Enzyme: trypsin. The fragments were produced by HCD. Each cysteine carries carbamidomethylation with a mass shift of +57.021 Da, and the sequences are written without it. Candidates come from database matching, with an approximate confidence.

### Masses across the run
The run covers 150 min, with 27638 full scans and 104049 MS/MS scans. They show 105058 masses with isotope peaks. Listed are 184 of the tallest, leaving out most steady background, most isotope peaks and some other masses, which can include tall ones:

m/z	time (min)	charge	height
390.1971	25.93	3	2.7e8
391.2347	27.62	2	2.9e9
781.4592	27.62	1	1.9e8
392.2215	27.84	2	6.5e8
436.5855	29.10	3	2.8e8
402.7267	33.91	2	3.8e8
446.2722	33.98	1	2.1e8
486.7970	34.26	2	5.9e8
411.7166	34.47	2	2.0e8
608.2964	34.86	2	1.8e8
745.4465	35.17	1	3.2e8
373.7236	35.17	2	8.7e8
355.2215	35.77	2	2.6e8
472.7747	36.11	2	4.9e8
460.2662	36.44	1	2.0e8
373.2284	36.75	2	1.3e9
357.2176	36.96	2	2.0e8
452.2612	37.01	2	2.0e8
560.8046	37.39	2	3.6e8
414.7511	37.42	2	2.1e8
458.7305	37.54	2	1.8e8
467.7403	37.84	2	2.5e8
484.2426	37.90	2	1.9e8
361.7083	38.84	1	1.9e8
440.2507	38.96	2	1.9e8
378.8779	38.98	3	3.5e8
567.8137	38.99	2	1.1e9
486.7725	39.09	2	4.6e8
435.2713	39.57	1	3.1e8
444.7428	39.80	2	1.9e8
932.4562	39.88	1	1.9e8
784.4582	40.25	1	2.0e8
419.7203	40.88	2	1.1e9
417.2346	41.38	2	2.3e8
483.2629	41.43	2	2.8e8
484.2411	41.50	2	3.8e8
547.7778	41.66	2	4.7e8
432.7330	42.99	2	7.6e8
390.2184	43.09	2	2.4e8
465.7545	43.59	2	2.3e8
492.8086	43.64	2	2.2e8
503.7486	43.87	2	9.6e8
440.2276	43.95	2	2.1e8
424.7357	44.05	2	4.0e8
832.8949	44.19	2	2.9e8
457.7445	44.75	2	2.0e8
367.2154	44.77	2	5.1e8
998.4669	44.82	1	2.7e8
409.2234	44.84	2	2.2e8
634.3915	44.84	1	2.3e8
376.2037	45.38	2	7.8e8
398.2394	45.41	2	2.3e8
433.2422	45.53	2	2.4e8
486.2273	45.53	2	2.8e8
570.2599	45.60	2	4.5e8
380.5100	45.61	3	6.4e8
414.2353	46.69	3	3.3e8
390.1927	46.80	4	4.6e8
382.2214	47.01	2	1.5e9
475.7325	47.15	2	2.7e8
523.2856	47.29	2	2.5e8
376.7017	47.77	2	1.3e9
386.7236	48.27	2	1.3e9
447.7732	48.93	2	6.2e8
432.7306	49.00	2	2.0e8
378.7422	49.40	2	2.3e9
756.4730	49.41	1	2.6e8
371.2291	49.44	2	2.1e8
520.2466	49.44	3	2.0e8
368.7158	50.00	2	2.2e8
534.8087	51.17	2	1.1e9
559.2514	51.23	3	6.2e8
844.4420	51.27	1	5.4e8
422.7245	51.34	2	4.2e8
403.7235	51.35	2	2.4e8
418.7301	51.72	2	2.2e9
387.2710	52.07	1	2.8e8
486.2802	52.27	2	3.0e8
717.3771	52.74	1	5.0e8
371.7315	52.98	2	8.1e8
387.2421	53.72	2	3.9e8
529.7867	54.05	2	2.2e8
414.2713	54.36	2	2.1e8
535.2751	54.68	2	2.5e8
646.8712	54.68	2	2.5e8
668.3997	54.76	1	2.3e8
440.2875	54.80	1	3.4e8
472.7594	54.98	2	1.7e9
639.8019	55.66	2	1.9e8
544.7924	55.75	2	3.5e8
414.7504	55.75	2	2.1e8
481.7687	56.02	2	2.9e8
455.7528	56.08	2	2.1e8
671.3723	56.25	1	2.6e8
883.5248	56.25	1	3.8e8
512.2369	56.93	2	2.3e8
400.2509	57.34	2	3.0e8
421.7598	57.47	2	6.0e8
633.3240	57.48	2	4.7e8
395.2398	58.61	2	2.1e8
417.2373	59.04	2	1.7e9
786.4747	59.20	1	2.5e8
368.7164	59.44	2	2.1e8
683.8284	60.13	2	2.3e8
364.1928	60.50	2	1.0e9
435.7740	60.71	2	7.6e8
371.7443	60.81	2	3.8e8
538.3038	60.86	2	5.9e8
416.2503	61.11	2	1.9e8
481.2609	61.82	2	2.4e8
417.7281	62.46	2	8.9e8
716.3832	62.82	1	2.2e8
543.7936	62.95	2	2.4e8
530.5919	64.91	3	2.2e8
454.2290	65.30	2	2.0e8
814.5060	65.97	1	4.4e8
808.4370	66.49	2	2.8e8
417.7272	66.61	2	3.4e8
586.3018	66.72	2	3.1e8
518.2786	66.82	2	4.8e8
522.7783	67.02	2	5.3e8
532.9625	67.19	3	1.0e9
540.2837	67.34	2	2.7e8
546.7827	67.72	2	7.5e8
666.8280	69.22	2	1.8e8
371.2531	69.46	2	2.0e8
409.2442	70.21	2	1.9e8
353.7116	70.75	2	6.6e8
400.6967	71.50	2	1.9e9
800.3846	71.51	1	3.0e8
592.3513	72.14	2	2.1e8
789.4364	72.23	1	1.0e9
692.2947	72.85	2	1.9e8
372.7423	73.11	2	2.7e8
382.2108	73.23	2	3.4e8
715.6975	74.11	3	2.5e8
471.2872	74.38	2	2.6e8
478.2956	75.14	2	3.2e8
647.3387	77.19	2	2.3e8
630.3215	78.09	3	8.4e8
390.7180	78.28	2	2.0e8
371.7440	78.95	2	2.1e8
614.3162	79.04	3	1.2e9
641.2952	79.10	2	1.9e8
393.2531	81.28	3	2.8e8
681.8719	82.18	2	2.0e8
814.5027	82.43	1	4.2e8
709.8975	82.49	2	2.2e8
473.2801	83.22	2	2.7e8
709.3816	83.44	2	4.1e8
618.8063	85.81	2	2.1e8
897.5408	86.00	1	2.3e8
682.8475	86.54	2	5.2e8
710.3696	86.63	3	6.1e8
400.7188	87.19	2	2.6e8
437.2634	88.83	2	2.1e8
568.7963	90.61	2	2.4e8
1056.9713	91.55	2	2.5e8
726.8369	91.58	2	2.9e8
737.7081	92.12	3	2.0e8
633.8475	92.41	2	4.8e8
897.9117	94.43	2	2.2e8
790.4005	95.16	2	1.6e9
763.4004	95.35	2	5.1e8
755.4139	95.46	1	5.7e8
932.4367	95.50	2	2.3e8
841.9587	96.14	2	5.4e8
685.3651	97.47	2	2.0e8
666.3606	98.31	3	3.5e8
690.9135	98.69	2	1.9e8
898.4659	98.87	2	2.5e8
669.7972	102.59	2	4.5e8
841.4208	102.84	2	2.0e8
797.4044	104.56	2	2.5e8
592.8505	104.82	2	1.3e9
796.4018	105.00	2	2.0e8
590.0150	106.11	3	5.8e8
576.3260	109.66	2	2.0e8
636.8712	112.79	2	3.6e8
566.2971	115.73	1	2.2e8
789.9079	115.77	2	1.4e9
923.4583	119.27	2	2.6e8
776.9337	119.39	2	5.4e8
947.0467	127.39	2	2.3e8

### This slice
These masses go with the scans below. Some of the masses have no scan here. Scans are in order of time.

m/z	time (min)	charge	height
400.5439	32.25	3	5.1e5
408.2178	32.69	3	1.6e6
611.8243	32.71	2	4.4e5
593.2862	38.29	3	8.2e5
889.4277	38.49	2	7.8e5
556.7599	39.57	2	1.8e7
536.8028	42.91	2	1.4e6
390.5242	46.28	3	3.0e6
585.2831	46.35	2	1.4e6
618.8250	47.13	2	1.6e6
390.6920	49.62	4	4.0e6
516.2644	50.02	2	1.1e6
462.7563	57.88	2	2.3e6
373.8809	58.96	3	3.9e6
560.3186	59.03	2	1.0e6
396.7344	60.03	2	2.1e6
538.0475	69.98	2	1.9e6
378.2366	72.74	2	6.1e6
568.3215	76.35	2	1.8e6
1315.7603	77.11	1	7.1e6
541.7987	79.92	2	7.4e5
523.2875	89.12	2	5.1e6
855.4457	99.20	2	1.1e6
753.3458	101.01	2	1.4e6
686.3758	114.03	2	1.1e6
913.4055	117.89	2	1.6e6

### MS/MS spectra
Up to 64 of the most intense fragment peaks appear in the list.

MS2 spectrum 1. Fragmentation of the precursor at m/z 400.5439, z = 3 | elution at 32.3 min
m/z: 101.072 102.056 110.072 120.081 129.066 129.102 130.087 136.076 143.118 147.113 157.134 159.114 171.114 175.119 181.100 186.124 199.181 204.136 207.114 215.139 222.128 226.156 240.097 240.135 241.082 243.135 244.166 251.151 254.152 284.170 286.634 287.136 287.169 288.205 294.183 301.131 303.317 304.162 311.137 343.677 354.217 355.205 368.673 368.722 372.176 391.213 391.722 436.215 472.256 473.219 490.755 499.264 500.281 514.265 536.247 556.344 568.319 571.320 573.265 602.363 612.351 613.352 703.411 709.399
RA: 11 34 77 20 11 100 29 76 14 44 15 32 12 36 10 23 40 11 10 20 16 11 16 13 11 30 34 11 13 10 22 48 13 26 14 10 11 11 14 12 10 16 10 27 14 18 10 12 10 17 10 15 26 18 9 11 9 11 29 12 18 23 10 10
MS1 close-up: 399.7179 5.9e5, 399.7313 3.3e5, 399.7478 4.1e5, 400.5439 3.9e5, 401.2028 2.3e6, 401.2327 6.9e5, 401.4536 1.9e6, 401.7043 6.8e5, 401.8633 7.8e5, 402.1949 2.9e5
Ion assignments: 147.113 (y(1)+), 284.170 (y(2)+), 499.264 (y(4)+), 612.351 (y(5)+), 709.399 (y(6)+), 355.205 (y(6)++), 472.256 (y(8)++), 129.102 (y(1)-H2O+), 130.087 (y(1)-NH3+), 240.097 (b(2)-NH3+), 311.137 (b(3)-NH3+), 473.219 (b(4)-H2O+), 101.072 (a(1)+), 110.072 (H immonium), 136.076 (Y immonium)
Candidate: QQAYPLTNHK
Match probability: 0.99

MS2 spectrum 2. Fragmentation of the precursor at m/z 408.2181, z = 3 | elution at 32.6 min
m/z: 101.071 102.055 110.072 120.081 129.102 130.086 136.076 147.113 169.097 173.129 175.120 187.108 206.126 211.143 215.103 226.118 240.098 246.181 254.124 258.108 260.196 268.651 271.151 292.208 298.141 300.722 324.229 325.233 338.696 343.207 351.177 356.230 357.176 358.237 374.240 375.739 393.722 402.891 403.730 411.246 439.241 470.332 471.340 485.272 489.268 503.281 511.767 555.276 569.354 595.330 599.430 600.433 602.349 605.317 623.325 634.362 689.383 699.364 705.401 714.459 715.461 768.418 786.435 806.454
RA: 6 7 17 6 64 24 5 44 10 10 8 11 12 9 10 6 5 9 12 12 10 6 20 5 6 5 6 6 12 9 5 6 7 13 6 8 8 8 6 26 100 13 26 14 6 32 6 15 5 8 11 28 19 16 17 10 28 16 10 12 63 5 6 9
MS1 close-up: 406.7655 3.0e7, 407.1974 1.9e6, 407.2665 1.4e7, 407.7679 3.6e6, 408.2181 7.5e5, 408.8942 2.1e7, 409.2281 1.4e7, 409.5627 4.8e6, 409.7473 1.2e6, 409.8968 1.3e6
Ion assignments: 175.120 (y(1)+), 343.207 (y(3)+), 634.362 (y(5)+), 705.401 (y(6)+), 806.454 (y(7)+), 403.730 (y(7)++), 511.767 (y(9)++), 555.276 (y(10)++), 173.129 (a(2)+), 102.055 (E immonium), 136.076 (Y immonium)
Candidate: ISSETAYKPAR
Match probability: 0.90

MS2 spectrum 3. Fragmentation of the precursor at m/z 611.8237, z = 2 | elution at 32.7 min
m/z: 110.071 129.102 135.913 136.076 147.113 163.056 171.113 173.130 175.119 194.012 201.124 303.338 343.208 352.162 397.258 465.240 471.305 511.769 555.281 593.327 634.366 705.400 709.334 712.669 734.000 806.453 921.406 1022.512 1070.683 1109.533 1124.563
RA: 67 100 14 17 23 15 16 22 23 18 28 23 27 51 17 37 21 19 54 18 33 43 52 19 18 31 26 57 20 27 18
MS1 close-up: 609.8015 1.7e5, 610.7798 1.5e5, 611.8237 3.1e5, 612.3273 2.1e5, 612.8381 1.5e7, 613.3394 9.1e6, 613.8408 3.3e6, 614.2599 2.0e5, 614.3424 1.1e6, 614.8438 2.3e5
Same neutral mass as scan 2, at another charge and at about the same time. Recurring here: scan 2's y(1)+, y(3)+, y(5)+, y(6)+, y(7)+, y(9)++ and y(10)++.
Ion assignments: 175.119 (y(1)+), 343.208 (y(3)+), 471.305 (y(4)+), 634.366 (y(5)+), 705.400 (y(6)+), 806.453 (y(7)+), 1022.512 (y(9)+), 511.769 (y(9)++), 555.281 (y(10)++), 201.124 (b(2)+), 173.130 (a(2)+), 136.076 (Y immonium)
Candidate: ISSETAYKPAR
Match probability: 0.99

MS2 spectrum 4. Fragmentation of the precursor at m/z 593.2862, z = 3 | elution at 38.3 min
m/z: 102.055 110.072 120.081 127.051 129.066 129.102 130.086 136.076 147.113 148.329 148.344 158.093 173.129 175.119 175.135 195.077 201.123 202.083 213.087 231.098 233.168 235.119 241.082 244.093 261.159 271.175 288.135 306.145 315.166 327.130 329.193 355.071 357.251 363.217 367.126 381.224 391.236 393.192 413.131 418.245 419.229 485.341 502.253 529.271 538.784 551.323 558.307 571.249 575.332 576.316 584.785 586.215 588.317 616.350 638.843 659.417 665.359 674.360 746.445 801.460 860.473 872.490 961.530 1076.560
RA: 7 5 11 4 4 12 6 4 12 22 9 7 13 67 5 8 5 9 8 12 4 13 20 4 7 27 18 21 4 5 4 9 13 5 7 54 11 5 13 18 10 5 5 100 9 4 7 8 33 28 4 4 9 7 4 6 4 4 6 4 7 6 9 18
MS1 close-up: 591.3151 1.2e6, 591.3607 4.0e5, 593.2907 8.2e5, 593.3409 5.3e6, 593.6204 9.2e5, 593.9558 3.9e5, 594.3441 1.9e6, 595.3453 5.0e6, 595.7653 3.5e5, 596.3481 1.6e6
Ion assignments: 147.113 (y(1)+), 357.251 (y(3)+), 485.341 (y(4)+), 659.417 (y(6)+), 746.445 (y(7)+), 961.530 (y(9)+), 1076.560 (y(10)+), 538.784 (y(10)++), 588.317 (y(11)++), 638.843 (y(12)++), 674.360 (y(13)++), 129.102 (y(1)-H2O+), 130.086 (y(1)-NH3+), 665.359 (y(13)-H2O++), 241.082 (b(2)-H2O+), 413.131 (b(4)-H2O+), 102.055 (a(1)+), 231.098 (a(2)+), 244.093 (internal-GDA)
Candidate: EEGDATVDTNSSSKPLK
Match probability: 0.99

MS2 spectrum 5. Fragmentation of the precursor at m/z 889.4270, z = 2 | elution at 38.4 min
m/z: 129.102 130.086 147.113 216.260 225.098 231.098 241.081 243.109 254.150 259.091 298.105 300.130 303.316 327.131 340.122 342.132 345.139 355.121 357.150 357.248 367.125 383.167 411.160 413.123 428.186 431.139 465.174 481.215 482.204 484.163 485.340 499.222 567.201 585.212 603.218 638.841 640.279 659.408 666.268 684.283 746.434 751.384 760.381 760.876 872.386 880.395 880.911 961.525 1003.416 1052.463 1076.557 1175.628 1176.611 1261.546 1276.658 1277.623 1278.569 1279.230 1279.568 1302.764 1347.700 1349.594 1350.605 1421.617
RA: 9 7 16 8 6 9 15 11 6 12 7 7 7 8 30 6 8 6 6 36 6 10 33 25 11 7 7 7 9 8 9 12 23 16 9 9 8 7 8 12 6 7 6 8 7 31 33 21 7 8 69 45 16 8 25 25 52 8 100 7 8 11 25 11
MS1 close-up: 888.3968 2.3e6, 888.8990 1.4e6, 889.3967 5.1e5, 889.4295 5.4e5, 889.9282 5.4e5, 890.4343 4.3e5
Same neutral mass as scan 4, in a different charge state and at about the same time. The peaks in common include that scan's y(1)+, y(3)+, y(4)+, y(6)+, y(7)+, y(9)+, y(10)+ and y(12)++.
Ion assignments: 147.113 (y(1)+), 357.248 (y(3)+), 485.340 (y(4)+), 659.408 (y(6)+), 746.434 (y(7)+), 961.525 (y(9)+), 1076.557 (y(10)+), 1175.628 (y(11)+), 1276.658 (y(12)+), 638.841 (y(12)++), 1347.700 (y(13)+), 760.381 (y(15)++), 259.091 (b(2)+), 431.139 (b(4)+), 603.218 (b(6)+), 1421.617 (b(14)+), 129.102 (y(1)-H2O+), 130.086 (y(1)-NH3+), 751.384 (y(15)-H2O++), 241.081 (b(2)-H2O+), 298.105 (b(3)-H2O+), 413.123 (b(4)-H2O+), 484.163 (b(5)-H2O+), 585.212 (b(6)-H2O+), 684.283 (b(7)-H2O+), 231.098 (a(2)+), 880.911 (precursor-NH3++), 345.139 (internal-GDAT), 760.876 (y(15)++ 13C)
Candidate: EEGDATVDTNSSSKPLK
Match probability: 0.99

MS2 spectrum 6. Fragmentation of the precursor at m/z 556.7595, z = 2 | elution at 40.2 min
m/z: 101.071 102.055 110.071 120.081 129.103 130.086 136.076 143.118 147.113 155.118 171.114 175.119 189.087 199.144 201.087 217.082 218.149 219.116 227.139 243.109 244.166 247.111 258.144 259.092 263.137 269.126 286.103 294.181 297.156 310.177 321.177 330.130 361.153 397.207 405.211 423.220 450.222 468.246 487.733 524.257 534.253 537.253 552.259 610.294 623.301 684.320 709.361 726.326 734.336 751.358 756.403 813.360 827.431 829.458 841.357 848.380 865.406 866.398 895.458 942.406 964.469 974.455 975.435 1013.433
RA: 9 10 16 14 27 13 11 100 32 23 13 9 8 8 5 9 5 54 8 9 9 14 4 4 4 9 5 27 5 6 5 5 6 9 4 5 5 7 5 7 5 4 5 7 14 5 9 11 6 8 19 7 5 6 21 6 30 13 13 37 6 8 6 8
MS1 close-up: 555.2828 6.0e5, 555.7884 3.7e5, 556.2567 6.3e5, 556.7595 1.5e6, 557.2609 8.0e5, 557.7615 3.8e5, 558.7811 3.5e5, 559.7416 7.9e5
Ion assignments: none
Candidate: unidentified

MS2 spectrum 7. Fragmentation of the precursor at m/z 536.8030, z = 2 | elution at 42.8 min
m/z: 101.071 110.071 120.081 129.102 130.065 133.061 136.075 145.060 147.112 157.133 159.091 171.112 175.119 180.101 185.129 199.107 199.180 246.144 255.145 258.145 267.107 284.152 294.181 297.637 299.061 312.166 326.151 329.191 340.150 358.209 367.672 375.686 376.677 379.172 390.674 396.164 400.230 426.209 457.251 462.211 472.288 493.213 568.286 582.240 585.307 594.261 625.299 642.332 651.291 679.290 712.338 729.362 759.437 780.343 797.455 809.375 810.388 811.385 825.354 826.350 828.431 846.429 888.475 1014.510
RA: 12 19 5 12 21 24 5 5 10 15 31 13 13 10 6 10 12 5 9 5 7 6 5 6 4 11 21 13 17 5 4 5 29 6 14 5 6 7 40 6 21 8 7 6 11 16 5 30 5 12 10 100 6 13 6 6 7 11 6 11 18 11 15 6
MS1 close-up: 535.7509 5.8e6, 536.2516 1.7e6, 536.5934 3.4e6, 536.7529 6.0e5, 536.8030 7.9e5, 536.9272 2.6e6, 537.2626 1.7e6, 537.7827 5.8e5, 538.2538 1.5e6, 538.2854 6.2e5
Ion assignments: 147.112 (y(1)+), 759.437 (y(6)+), 888.475 (y(7)+), 185.129 (b(2)+), 797.455 (b(7)+), 129.102 (y(1)-H2O+), 258.145 (y(2)-H2O+), 157.133 (a(2)+)
Candidate: ALEVIRDEK
Match probability: 0.65

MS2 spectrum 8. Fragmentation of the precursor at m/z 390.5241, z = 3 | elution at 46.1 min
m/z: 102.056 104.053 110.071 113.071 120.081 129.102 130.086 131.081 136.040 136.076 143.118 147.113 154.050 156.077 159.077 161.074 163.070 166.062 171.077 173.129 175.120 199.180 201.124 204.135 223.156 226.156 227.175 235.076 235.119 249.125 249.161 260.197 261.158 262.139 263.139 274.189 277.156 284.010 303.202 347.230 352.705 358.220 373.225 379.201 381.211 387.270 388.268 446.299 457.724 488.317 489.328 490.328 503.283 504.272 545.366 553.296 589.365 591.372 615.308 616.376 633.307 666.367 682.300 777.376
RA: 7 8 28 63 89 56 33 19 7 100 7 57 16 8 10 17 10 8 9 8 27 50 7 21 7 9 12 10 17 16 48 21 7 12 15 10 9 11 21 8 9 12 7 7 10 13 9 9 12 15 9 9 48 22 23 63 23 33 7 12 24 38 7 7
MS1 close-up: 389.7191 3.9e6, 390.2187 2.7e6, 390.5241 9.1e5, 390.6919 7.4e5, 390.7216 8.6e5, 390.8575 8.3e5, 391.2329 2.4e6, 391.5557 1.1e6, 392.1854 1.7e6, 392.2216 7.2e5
Ion assignments: 147.113 (y(1)+), 262.139 (y(2)+), 777.376 (y(6)+), 457.724 (y(7)++), 159.077 (b(2)+), 129.102 (y(1)-H2O+), 130.086 (y(1)-NH3+), 131.081 (a(2)+), 102.056 (E immonium), 110.071 (H immonium)
Candidate: GTPHEWSIDK
Match probability: 0.90

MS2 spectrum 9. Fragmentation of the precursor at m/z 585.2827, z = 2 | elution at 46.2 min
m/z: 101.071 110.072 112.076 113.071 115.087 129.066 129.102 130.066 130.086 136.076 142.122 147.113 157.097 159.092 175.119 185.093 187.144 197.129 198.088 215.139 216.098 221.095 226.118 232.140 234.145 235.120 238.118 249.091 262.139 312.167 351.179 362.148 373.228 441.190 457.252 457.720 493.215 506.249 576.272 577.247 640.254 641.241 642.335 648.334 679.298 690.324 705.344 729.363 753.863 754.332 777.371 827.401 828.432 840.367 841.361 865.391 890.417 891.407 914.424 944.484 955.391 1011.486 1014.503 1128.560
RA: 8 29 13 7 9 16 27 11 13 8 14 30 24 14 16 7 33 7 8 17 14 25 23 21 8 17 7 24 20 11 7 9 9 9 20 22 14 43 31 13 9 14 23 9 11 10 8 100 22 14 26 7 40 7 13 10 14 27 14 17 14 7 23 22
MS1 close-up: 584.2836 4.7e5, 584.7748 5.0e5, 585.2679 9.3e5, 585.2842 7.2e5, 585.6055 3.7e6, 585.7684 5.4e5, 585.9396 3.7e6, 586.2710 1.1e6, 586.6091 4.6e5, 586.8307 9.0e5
The same neutral mass as scan 8, in a different charge state and at about the same time. Recurring here: that scan's y(1)+, y(2)+, y(6)+ and y(7)++.
Ion assignments: 147.113 (y(1)+), 262.139 (y(2)+), 648.334 (y(5)+), 777.371 (y(6)+), 914.424 (y(7)+), 457.720 (y(7)++), 1011.486 (y(8)+), 506.249 (y(8)++), 129.102 (y(1)-H2O+), 130.086 (y(1)-NH3+), 238.118 (b(3)-H2O+), 890.417 (b(8)-H2O+), 576.272 (precursor-H2O++), 110.072 (H immonium), 159.092 (W immonium)
Candidate: GTPHEWSIDK
Match probability: 0.99

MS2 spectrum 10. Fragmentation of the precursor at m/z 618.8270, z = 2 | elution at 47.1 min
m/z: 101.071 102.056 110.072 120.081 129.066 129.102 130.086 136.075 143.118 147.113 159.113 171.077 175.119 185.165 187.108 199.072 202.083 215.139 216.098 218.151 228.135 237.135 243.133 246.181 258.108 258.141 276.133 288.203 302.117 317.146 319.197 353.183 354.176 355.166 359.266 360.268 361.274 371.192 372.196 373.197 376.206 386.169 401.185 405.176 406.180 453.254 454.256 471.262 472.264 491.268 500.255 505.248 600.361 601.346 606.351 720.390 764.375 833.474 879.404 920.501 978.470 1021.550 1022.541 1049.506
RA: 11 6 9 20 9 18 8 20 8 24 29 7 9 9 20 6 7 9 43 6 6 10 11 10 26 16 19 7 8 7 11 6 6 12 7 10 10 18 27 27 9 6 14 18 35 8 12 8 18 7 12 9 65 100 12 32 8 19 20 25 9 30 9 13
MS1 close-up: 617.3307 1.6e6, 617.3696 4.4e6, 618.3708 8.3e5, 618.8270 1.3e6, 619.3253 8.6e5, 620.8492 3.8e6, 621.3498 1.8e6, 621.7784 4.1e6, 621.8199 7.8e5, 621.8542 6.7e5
Ion assignments: 147.113 (y(1)+), 218.151 (y(2)+), 319.197 (y(3)+), 606.351 (y(6)+), 720.390 (y(7)+), 833.474 (y(8)+), 920.501 (y(9)+), 1021.550 (y(10)+), 216.098 (b(2)+), 317.146 (b(3)+), 129.102 (y(1)-H2O+), 130.086 (y(1)-NH3+), 199.072 (b(2)-NH3+), 386.169 (b(4)-H2O+)
Candidate: TNTSLNSSLTAK
Match probability: 0.99

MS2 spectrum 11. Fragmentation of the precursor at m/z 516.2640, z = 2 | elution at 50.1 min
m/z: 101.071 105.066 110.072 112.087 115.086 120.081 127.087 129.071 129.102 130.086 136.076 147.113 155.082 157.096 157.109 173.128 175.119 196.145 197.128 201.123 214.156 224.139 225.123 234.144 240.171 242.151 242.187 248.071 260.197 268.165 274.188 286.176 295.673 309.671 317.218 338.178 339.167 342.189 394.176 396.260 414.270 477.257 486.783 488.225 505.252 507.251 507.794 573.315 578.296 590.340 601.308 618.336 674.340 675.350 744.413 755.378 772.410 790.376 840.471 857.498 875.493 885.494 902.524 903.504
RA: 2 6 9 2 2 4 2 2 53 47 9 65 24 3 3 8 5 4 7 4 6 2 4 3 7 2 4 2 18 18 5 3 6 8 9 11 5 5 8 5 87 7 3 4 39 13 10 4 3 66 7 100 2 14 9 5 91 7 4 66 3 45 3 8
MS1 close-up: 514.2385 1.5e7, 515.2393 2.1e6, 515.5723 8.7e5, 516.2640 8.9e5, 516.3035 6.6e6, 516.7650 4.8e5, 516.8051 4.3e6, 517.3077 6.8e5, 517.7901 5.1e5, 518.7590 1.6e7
Ion assignments: 147.113 (y(1)+), 234.144 (y(2)+), 394.176 (y(3)+), 578.296 (y(5)+), 675.350 (y(6)+), 338.178 (y(6)++), 790.376 (y(7)+), 242.151 (b(2)+), 129.102 (y(1)-H2O+), 130.086 (y(1)-NH3+), 224.139 (b(2)-H2O+), 225.123 (b(2)-NH3+), 339.167 (b(3)-H2O+), 101.071 (a(1)+), 214.156 (a(2)+)
Candidate: QLDPALCSK
Match probability: 0.99

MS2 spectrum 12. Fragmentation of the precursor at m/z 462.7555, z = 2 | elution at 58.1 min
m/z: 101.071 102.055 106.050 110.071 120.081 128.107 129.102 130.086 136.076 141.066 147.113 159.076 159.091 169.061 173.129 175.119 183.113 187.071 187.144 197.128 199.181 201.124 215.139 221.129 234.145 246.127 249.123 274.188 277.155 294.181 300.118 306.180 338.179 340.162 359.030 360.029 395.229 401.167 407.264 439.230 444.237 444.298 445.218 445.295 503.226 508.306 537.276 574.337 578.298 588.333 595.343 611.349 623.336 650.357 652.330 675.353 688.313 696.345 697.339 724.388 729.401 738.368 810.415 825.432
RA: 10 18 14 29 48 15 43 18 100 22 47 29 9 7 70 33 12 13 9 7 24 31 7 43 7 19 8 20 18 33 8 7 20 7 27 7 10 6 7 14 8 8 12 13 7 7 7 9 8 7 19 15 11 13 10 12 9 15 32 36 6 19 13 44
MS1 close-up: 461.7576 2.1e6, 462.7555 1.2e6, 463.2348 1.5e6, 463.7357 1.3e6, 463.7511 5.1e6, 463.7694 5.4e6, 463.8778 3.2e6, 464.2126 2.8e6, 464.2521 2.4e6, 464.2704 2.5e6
Ion assignments: 147.113 (y(1)+), 294.181 (y(2)+), 407.264 (y(3)+), 508.306 (y(4)+), 595.343 (y(5)+), 724.388 (y(6)+), 825.432 (y(7)+), 201.124 (b(2)+), 129.102 (y(1)-H2O+), 130.086 (y(1)-NH3+), 277.155 (y(2)-NH3+), 183.113 (b(2)-H2O+), 173.129 (a(2)+), 102.055 (E immonium), 120.081 (F immonium)
Candidate: VTESTLFK
Match probability: 0.99

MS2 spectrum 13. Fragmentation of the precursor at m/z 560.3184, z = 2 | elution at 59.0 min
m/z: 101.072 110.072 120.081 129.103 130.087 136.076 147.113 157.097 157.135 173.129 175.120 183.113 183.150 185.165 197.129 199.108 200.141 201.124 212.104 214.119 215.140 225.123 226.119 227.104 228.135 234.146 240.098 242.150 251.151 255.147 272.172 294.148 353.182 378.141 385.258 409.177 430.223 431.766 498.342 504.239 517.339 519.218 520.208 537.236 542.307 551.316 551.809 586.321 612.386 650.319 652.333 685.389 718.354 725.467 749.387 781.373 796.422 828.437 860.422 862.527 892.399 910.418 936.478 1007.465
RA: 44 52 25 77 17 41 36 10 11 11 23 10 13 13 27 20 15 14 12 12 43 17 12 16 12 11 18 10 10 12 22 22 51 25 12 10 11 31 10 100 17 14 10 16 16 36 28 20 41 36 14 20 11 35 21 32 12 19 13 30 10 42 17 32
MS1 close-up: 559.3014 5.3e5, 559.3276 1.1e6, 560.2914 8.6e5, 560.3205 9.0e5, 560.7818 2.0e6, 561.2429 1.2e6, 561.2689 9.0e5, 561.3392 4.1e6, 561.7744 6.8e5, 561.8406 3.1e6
Ion assignments: 175.120 (y(1)+), 272.172 (y(2)+), 385.258 (y(3)+), 498.342 (y(4)+), 612.386 (y(5)+), 725.467 (y(6)+), 862.527 (y(7)+), 431.766 (y(7)++), 255.147 (y(2)-NH3+), 240.098 (b(2)-H2O+), 378.141 (b(3)-NH3+), 718.354 (b(6)-NH3+), 101.072 (a(1)+), 551.316 (precursor-H2O++), 551.809 (precursor-NH3++), 110.072 (H immonium)
Candidate: QEHLNLLPR
Match probability: 0.99
Apparently also in the isolation window: IPEEYLNDK [z=2] - 147.113 (y(1)+), 652.333 (y(5)+), 781.373 (y(6)+), 910.418 (y(7)+), 1007.465 (y(8)+)

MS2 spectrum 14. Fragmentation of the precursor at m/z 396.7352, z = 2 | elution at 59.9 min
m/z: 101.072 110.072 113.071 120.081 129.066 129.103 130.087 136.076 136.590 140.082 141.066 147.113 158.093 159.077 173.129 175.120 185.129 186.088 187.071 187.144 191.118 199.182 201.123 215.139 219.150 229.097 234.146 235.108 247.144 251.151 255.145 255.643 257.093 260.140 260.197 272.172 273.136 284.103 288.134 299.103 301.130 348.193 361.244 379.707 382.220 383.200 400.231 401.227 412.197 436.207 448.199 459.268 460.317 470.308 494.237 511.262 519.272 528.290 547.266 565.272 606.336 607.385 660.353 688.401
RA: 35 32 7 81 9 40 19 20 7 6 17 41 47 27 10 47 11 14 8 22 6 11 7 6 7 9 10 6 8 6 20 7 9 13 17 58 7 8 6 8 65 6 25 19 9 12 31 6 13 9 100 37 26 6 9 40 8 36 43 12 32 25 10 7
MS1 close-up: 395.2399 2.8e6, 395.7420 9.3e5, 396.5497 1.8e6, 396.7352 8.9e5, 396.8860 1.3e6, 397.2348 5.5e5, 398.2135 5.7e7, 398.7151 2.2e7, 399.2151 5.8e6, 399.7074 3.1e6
Ion assignments: 147.113 (y(1)+), 260.197 (y(2)+), 361.244 (y(3)+), 460.317 (y(4)+), 607.385 (y(5)+), 186.088 (b(2)+), 129.103 (y(1)-H2O+), 130.087 (y(1)-NH3+), 158.093 (a(2)+), 348.193 (internal-FVT), 120.081 (F immonium)
Candidate: NAFVTLK
Match probability: 0.98

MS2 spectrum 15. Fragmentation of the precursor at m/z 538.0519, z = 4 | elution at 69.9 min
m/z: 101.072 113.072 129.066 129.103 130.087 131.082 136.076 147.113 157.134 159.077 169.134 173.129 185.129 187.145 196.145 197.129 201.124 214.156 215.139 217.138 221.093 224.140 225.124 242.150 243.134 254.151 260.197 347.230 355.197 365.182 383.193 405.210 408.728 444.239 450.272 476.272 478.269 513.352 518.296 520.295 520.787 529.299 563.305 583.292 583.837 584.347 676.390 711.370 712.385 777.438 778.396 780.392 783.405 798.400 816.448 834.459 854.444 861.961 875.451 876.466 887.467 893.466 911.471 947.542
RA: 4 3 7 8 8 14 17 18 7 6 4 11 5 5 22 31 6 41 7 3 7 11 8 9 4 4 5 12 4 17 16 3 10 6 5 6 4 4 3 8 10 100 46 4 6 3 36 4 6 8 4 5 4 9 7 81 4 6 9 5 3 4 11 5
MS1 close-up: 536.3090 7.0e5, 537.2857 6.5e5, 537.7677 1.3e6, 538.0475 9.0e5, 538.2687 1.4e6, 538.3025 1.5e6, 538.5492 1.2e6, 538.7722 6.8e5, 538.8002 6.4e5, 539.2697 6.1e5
Ion assignments: none
Candidate: none found

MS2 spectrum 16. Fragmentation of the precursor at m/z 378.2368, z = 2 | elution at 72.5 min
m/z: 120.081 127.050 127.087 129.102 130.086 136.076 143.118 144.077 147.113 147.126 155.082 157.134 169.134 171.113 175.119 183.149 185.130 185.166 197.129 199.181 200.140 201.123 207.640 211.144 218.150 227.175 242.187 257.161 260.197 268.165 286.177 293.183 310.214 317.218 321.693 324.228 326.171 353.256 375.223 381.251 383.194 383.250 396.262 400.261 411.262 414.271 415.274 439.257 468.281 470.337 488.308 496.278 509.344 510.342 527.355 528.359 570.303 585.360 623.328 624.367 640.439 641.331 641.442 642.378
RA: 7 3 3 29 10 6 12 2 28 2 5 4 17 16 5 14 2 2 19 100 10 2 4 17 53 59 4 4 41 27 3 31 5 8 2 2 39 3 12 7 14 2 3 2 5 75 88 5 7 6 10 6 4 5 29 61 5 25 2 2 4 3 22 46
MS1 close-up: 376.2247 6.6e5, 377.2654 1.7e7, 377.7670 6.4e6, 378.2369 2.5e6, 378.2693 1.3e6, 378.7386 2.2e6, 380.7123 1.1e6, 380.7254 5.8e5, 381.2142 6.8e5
Ion assignments: 147.113 (y(1)+), 260.197 (y(2)+), 375.223 (y(3)+), 488.308 (y(4)+), 585.360 (y(5)+), 293.183 (y(5)++), 642.378 (y(6)+), 321.693 (y(6)++), 171.113 (b(2)+), 268.165 (b(3)+), 381.251 (b(4)+), 496.278 (b(5)+), 129.102 (y(1)-H2O+), 130.086 (y(1)-NH3+), 242.187 (y(2)-H2O+), 624.367 (y(6)-H2O+), 143.118 (a(2)+), 353.256 (a(4)+), 468.281 (a(5)+), 326.171 (internal-PLD), 383.194 (internal-GPLD), 439.257 (internal-PLDI)
Candidate: LGPLDIK
Match probability: 0.99

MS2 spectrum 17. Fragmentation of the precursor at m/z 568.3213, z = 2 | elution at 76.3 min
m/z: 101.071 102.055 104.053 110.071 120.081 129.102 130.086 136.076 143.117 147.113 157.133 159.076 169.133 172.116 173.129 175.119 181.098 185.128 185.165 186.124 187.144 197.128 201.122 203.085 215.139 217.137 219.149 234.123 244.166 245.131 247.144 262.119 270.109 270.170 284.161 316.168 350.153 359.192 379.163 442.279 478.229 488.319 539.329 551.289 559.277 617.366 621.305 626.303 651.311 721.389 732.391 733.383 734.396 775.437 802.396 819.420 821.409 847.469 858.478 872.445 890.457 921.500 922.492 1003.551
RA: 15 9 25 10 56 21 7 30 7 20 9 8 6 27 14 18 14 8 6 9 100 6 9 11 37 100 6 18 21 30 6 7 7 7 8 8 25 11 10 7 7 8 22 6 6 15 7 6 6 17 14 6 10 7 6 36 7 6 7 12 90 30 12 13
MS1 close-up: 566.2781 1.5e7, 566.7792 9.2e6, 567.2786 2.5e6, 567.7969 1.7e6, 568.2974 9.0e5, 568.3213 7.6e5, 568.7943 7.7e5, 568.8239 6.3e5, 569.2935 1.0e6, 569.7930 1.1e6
Ion assignments: 147.113 (y(1)+), 244.166 (y(2)+), 721.389 (y(6)+), 921.500 (y(8)+), 215.139 (b(2)+), 129.102 (y(1)-H2O+), 130.086 (y(1)-NH3+), 197.128 (b(2)-H2O+), 284.161 (b(3)-H2O+), 187.144 (a(2)+), 379.163 (internal-SYQ), 478.229 (internal-SYQV), 101.071 (Q immonium), 136.076 (Y immonium)
Candidate: TLSISYQVPK
Match probability: 0.90

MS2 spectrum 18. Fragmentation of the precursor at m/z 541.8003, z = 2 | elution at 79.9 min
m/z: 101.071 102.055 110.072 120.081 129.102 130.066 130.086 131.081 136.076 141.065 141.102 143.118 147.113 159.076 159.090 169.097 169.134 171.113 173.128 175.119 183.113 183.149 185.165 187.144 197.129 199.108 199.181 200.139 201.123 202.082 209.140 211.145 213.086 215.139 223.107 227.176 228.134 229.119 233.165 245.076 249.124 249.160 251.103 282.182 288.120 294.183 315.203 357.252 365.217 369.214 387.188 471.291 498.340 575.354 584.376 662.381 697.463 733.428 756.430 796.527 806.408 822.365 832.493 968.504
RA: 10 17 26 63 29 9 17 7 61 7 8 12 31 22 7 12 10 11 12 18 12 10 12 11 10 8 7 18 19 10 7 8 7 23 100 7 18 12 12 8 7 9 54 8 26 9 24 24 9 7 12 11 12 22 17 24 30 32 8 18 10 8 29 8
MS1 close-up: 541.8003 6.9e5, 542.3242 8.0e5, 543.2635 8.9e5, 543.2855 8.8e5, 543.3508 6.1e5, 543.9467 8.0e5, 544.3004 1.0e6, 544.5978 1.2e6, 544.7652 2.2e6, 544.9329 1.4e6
Ion assignments: 147.113 (y(1)+), 294.183 (y(2)+), 365.217 (y(3)+), 575.354 (y(5)+), 662.381 (y(6)+), 733.428 (y(7)+), 832.493 (y(8)+), 251.103 (b(2)+), 129.102 (y(1)-H2O+), 130.086 (y(1)-NH3+), 223.107 (a(2)+), 282.182 (internal-PIA), 369.214 (internal-ASPI), 120.081 (F immonium), 136.076 (Y immonium)
Candidate: SYVASPIAFK
Match probability: 0.99

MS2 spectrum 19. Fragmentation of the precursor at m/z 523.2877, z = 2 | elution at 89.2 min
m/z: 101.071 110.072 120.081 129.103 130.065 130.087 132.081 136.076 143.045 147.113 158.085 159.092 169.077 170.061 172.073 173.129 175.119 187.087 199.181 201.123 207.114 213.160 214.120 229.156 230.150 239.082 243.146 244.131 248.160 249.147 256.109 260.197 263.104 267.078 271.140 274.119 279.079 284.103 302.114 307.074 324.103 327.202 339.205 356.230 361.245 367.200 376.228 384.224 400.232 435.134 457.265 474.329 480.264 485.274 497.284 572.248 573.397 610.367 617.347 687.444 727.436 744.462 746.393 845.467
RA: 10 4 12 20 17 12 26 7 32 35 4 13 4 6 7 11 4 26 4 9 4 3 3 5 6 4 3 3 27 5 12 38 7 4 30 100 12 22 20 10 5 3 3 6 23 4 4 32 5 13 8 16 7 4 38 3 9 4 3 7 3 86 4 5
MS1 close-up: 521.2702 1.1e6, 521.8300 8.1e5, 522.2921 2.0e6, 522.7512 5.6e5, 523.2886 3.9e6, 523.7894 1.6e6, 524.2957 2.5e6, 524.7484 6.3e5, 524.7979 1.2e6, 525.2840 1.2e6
Ion assignments: 147.113 (y(1)+), 248.160 (y(2)+), 361.245 (y(3)+), 474.329 (y(4)+), 573.397 (y(5)+), 687.444 (y(6)+), 744.462 (y(7)+), 302.114 (b(2)+), 572.248 (b(5)+), 129.103 (y(1)-H2O+), 130.087 (y(1)-NH3+), 230.150 (y(2)-H2O+), 229.156 (y(4)-NH3++), 727.436 (y(7)-NH3+), 457.265 (y(8)-NH3++), 284.103 (b(2)-H2O+), 274.119 (a(2)+), 172.073 (internal-GN), 213.160 (internal-VI), 214.120 (internal-NV), 271.140 (internal-GNV), 327.202 (internal-NVI), 384.224 (internal-GNVI), 159.092 (W immonium)
Candidate: DWGNVIITK
Match probability: 0.99

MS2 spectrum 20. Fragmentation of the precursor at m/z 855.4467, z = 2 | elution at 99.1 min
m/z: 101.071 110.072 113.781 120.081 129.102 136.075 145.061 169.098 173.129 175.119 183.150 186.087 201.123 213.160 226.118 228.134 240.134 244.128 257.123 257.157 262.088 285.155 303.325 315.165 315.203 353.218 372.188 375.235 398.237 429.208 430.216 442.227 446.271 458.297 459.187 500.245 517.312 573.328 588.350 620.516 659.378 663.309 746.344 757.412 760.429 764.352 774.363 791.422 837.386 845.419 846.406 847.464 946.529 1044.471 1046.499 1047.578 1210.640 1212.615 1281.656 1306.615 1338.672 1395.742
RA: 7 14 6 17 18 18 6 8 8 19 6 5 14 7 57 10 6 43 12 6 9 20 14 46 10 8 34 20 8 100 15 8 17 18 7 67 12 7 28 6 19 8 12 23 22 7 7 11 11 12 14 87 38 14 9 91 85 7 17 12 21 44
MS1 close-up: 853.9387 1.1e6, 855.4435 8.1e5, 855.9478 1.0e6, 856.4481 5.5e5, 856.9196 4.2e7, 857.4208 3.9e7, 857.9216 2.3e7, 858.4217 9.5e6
Ion assignments: none
Candidate: no reliable match

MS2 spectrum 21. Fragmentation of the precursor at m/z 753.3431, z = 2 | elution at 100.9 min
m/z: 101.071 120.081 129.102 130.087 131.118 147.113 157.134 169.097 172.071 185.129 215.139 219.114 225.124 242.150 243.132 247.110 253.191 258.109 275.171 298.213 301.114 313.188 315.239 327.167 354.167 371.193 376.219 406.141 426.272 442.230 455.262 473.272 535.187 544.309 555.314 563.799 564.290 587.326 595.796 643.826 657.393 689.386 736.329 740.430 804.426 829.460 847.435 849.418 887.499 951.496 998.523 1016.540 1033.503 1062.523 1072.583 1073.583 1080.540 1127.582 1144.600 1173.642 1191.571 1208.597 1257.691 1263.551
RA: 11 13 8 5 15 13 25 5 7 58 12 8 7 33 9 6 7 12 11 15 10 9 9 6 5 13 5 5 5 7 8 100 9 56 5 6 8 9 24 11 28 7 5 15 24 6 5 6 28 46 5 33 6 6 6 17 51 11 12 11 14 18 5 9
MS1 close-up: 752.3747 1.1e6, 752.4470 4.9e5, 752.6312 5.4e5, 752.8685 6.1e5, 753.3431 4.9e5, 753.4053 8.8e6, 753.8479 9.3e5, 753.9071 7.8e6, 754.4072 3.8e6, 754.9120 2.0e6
Ion assignments: 147.113 (y(1)+), 847.435 (y(7)+), 1033.503 (y(9)+), 1263.551 (y(11)+), 243.132 (b(2)+), 129.102 (y(1)-H2O+), 130.087 (y(1)-NH3+), 225.124 (b(2)-H2O+), 215.139 (a(2)+), 120.081 (F immonium)
Candidate: LEDDGETTGFFFK
Match probability: 0.90

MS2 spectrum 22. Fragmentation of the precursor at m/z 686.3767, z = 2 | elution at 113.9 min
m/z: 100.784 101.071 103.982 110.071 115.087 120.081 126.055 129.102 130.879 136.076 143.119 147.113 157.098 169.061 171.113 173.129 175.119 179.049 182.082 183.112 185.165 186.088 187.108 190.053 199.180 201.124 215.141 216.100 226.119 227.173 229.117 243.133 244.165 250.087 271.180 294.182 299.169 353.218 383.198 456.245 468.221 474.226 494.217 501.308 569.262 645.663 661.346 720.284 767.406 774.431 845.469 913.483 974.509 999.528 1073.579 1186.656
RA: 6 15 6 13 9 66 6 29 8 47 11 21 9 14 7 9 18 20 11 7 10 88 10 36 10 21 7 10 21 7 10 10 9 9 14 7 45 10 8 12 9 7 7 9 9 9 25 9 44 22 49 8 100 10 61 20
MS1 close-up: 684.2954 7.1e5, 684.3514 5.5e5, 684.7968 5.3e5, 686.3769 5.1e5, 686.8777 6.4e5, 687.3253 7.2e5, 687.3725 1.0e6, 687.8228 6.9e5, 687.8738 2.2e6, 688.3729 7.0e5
Ion assignments: 175.119 (y(1)+), 661.346 (y(5)+), 774.431 (y(6)+), 845.469 (y(7)+), 974.509 (y(8)+), 1073.579 (y(9)+), 1186.656 (y(10)+), 186.088 (b(2)+), 299.169 (b(3)+), 169.061 (b(2)-NH3+), 271.180 (a(3)+), 201.124 (internal-VE-CO), 229.117 (internal-VE), 456.245 (internal-NIVE)
Candidate: ANIVEALCNVIR
Match probability: 0.99

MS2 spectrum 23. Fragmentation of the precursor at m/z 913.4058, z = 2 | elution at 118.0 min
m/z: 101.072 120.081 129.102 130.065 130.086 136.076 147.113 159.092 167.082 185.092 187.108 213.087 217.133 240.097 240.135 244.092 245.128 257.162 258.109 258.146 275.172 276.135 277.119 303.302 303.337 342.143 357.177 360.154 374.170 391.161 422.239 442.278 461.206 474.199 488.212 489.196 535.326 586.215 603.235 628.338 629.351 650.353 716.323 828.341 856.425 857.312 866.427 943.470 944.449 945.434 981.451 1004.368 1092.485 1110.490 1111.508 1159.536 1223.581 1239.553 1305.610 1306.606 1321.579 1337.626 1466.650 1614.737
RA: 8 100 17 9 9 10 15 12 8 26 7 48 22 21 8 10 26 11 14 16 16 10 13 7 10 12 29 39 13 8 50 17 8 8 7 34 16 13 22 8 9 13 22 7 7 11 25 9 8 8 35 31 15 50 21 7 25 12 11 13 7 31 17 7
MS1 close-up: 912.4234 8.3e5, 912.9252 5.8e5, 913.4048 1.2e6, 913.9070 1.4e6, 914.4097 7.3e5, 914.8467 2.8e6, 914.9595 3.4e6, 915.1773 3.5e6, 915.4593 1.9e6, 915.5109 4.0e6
Ion assignments: 147.113 (y(1)+), 275.172 (y(2)+), 422.239 (y(3)+), 535.326 (y(4)+), 650.353 (y(5)+), 866.427 (y(7)+), 981.451 (y(8)+), 1110.490 (y(9)+), 1223.581 (y(10)+), 1337.626 (y(11)+), 1466.650 (y(12)+), 213.087 (b(2)+), 360.154 (b(3)+), 489.196 (b(4)+), 603.235 (b(5)+), 716.323 (b(6)+), 129.102 (y(1)-H2O+), 130.086 (y(1)-NH3+), 257.162 (y(2)-H2O+), 258.146 (y(2)-NH3+), 1092.485 (y(9)-H2O+), 342.143 (b(3)-H2O+), 586.215 (b(5)-NH3+), 828.341 (b(7)-NH3+), 185.092 (a(2)+), 461.206 (a(4)+), 217.133 (internal-PF-CO), 244.092 (internal-EN), 245.128 (internal-PF), 276.135 (internal-FQ), 277.119 (internal-FE), 357.177 (internal-ENL), 374.170 (internal-PFE), 391.161 (internal-FEN), 488.212 (internal-PFEN), 101.072 (Q immonium), 120.081 (F immonium)
Candidate: DPFENLEDTDDIFQK
Match probability: 0.99

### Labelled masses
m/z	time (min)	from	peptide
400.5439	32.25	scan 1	QQAYPLTNHK
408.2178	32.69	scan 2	ISSETAYKPAR
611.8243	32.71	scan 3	ISSETAYKPAR
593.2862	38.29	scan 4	EEGDATVDTNSSSKPLK
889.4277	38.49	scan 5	EEGDATVDTNSSSKPLK
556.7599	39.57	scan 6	unlabelled
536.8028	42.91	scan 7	ALEVIRDEK (uncertain)
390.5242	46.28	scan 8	GTPHEWSIDK
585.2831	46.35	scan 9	GTPHEWSIDK
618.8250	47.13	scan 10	TNTSLNSSLTAK
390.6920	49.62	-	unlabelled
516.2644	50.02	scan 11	QLDPALCSK
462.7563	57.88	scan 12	VTESTLFK
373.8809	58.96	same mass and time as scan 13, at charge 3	QEHLNLLPR
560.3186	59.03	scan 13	QEHLNLLPR
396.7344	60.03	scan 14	NAFVTLK
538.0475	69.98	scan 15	unlabelled
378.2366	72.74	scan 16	LGPLDIK
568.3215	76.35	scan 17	TLSISYQVPK
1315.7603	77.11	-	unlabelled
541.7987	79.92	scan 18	SYVASPIAFK
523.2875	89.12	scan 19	DWGNVIITK
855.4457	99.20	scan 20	unlabelled
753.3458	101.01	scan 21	LEDDGETTGFFFK
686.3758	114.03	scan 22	ANIVEALCNVIR
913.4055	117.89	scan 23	DPFENLEDTDDIFQK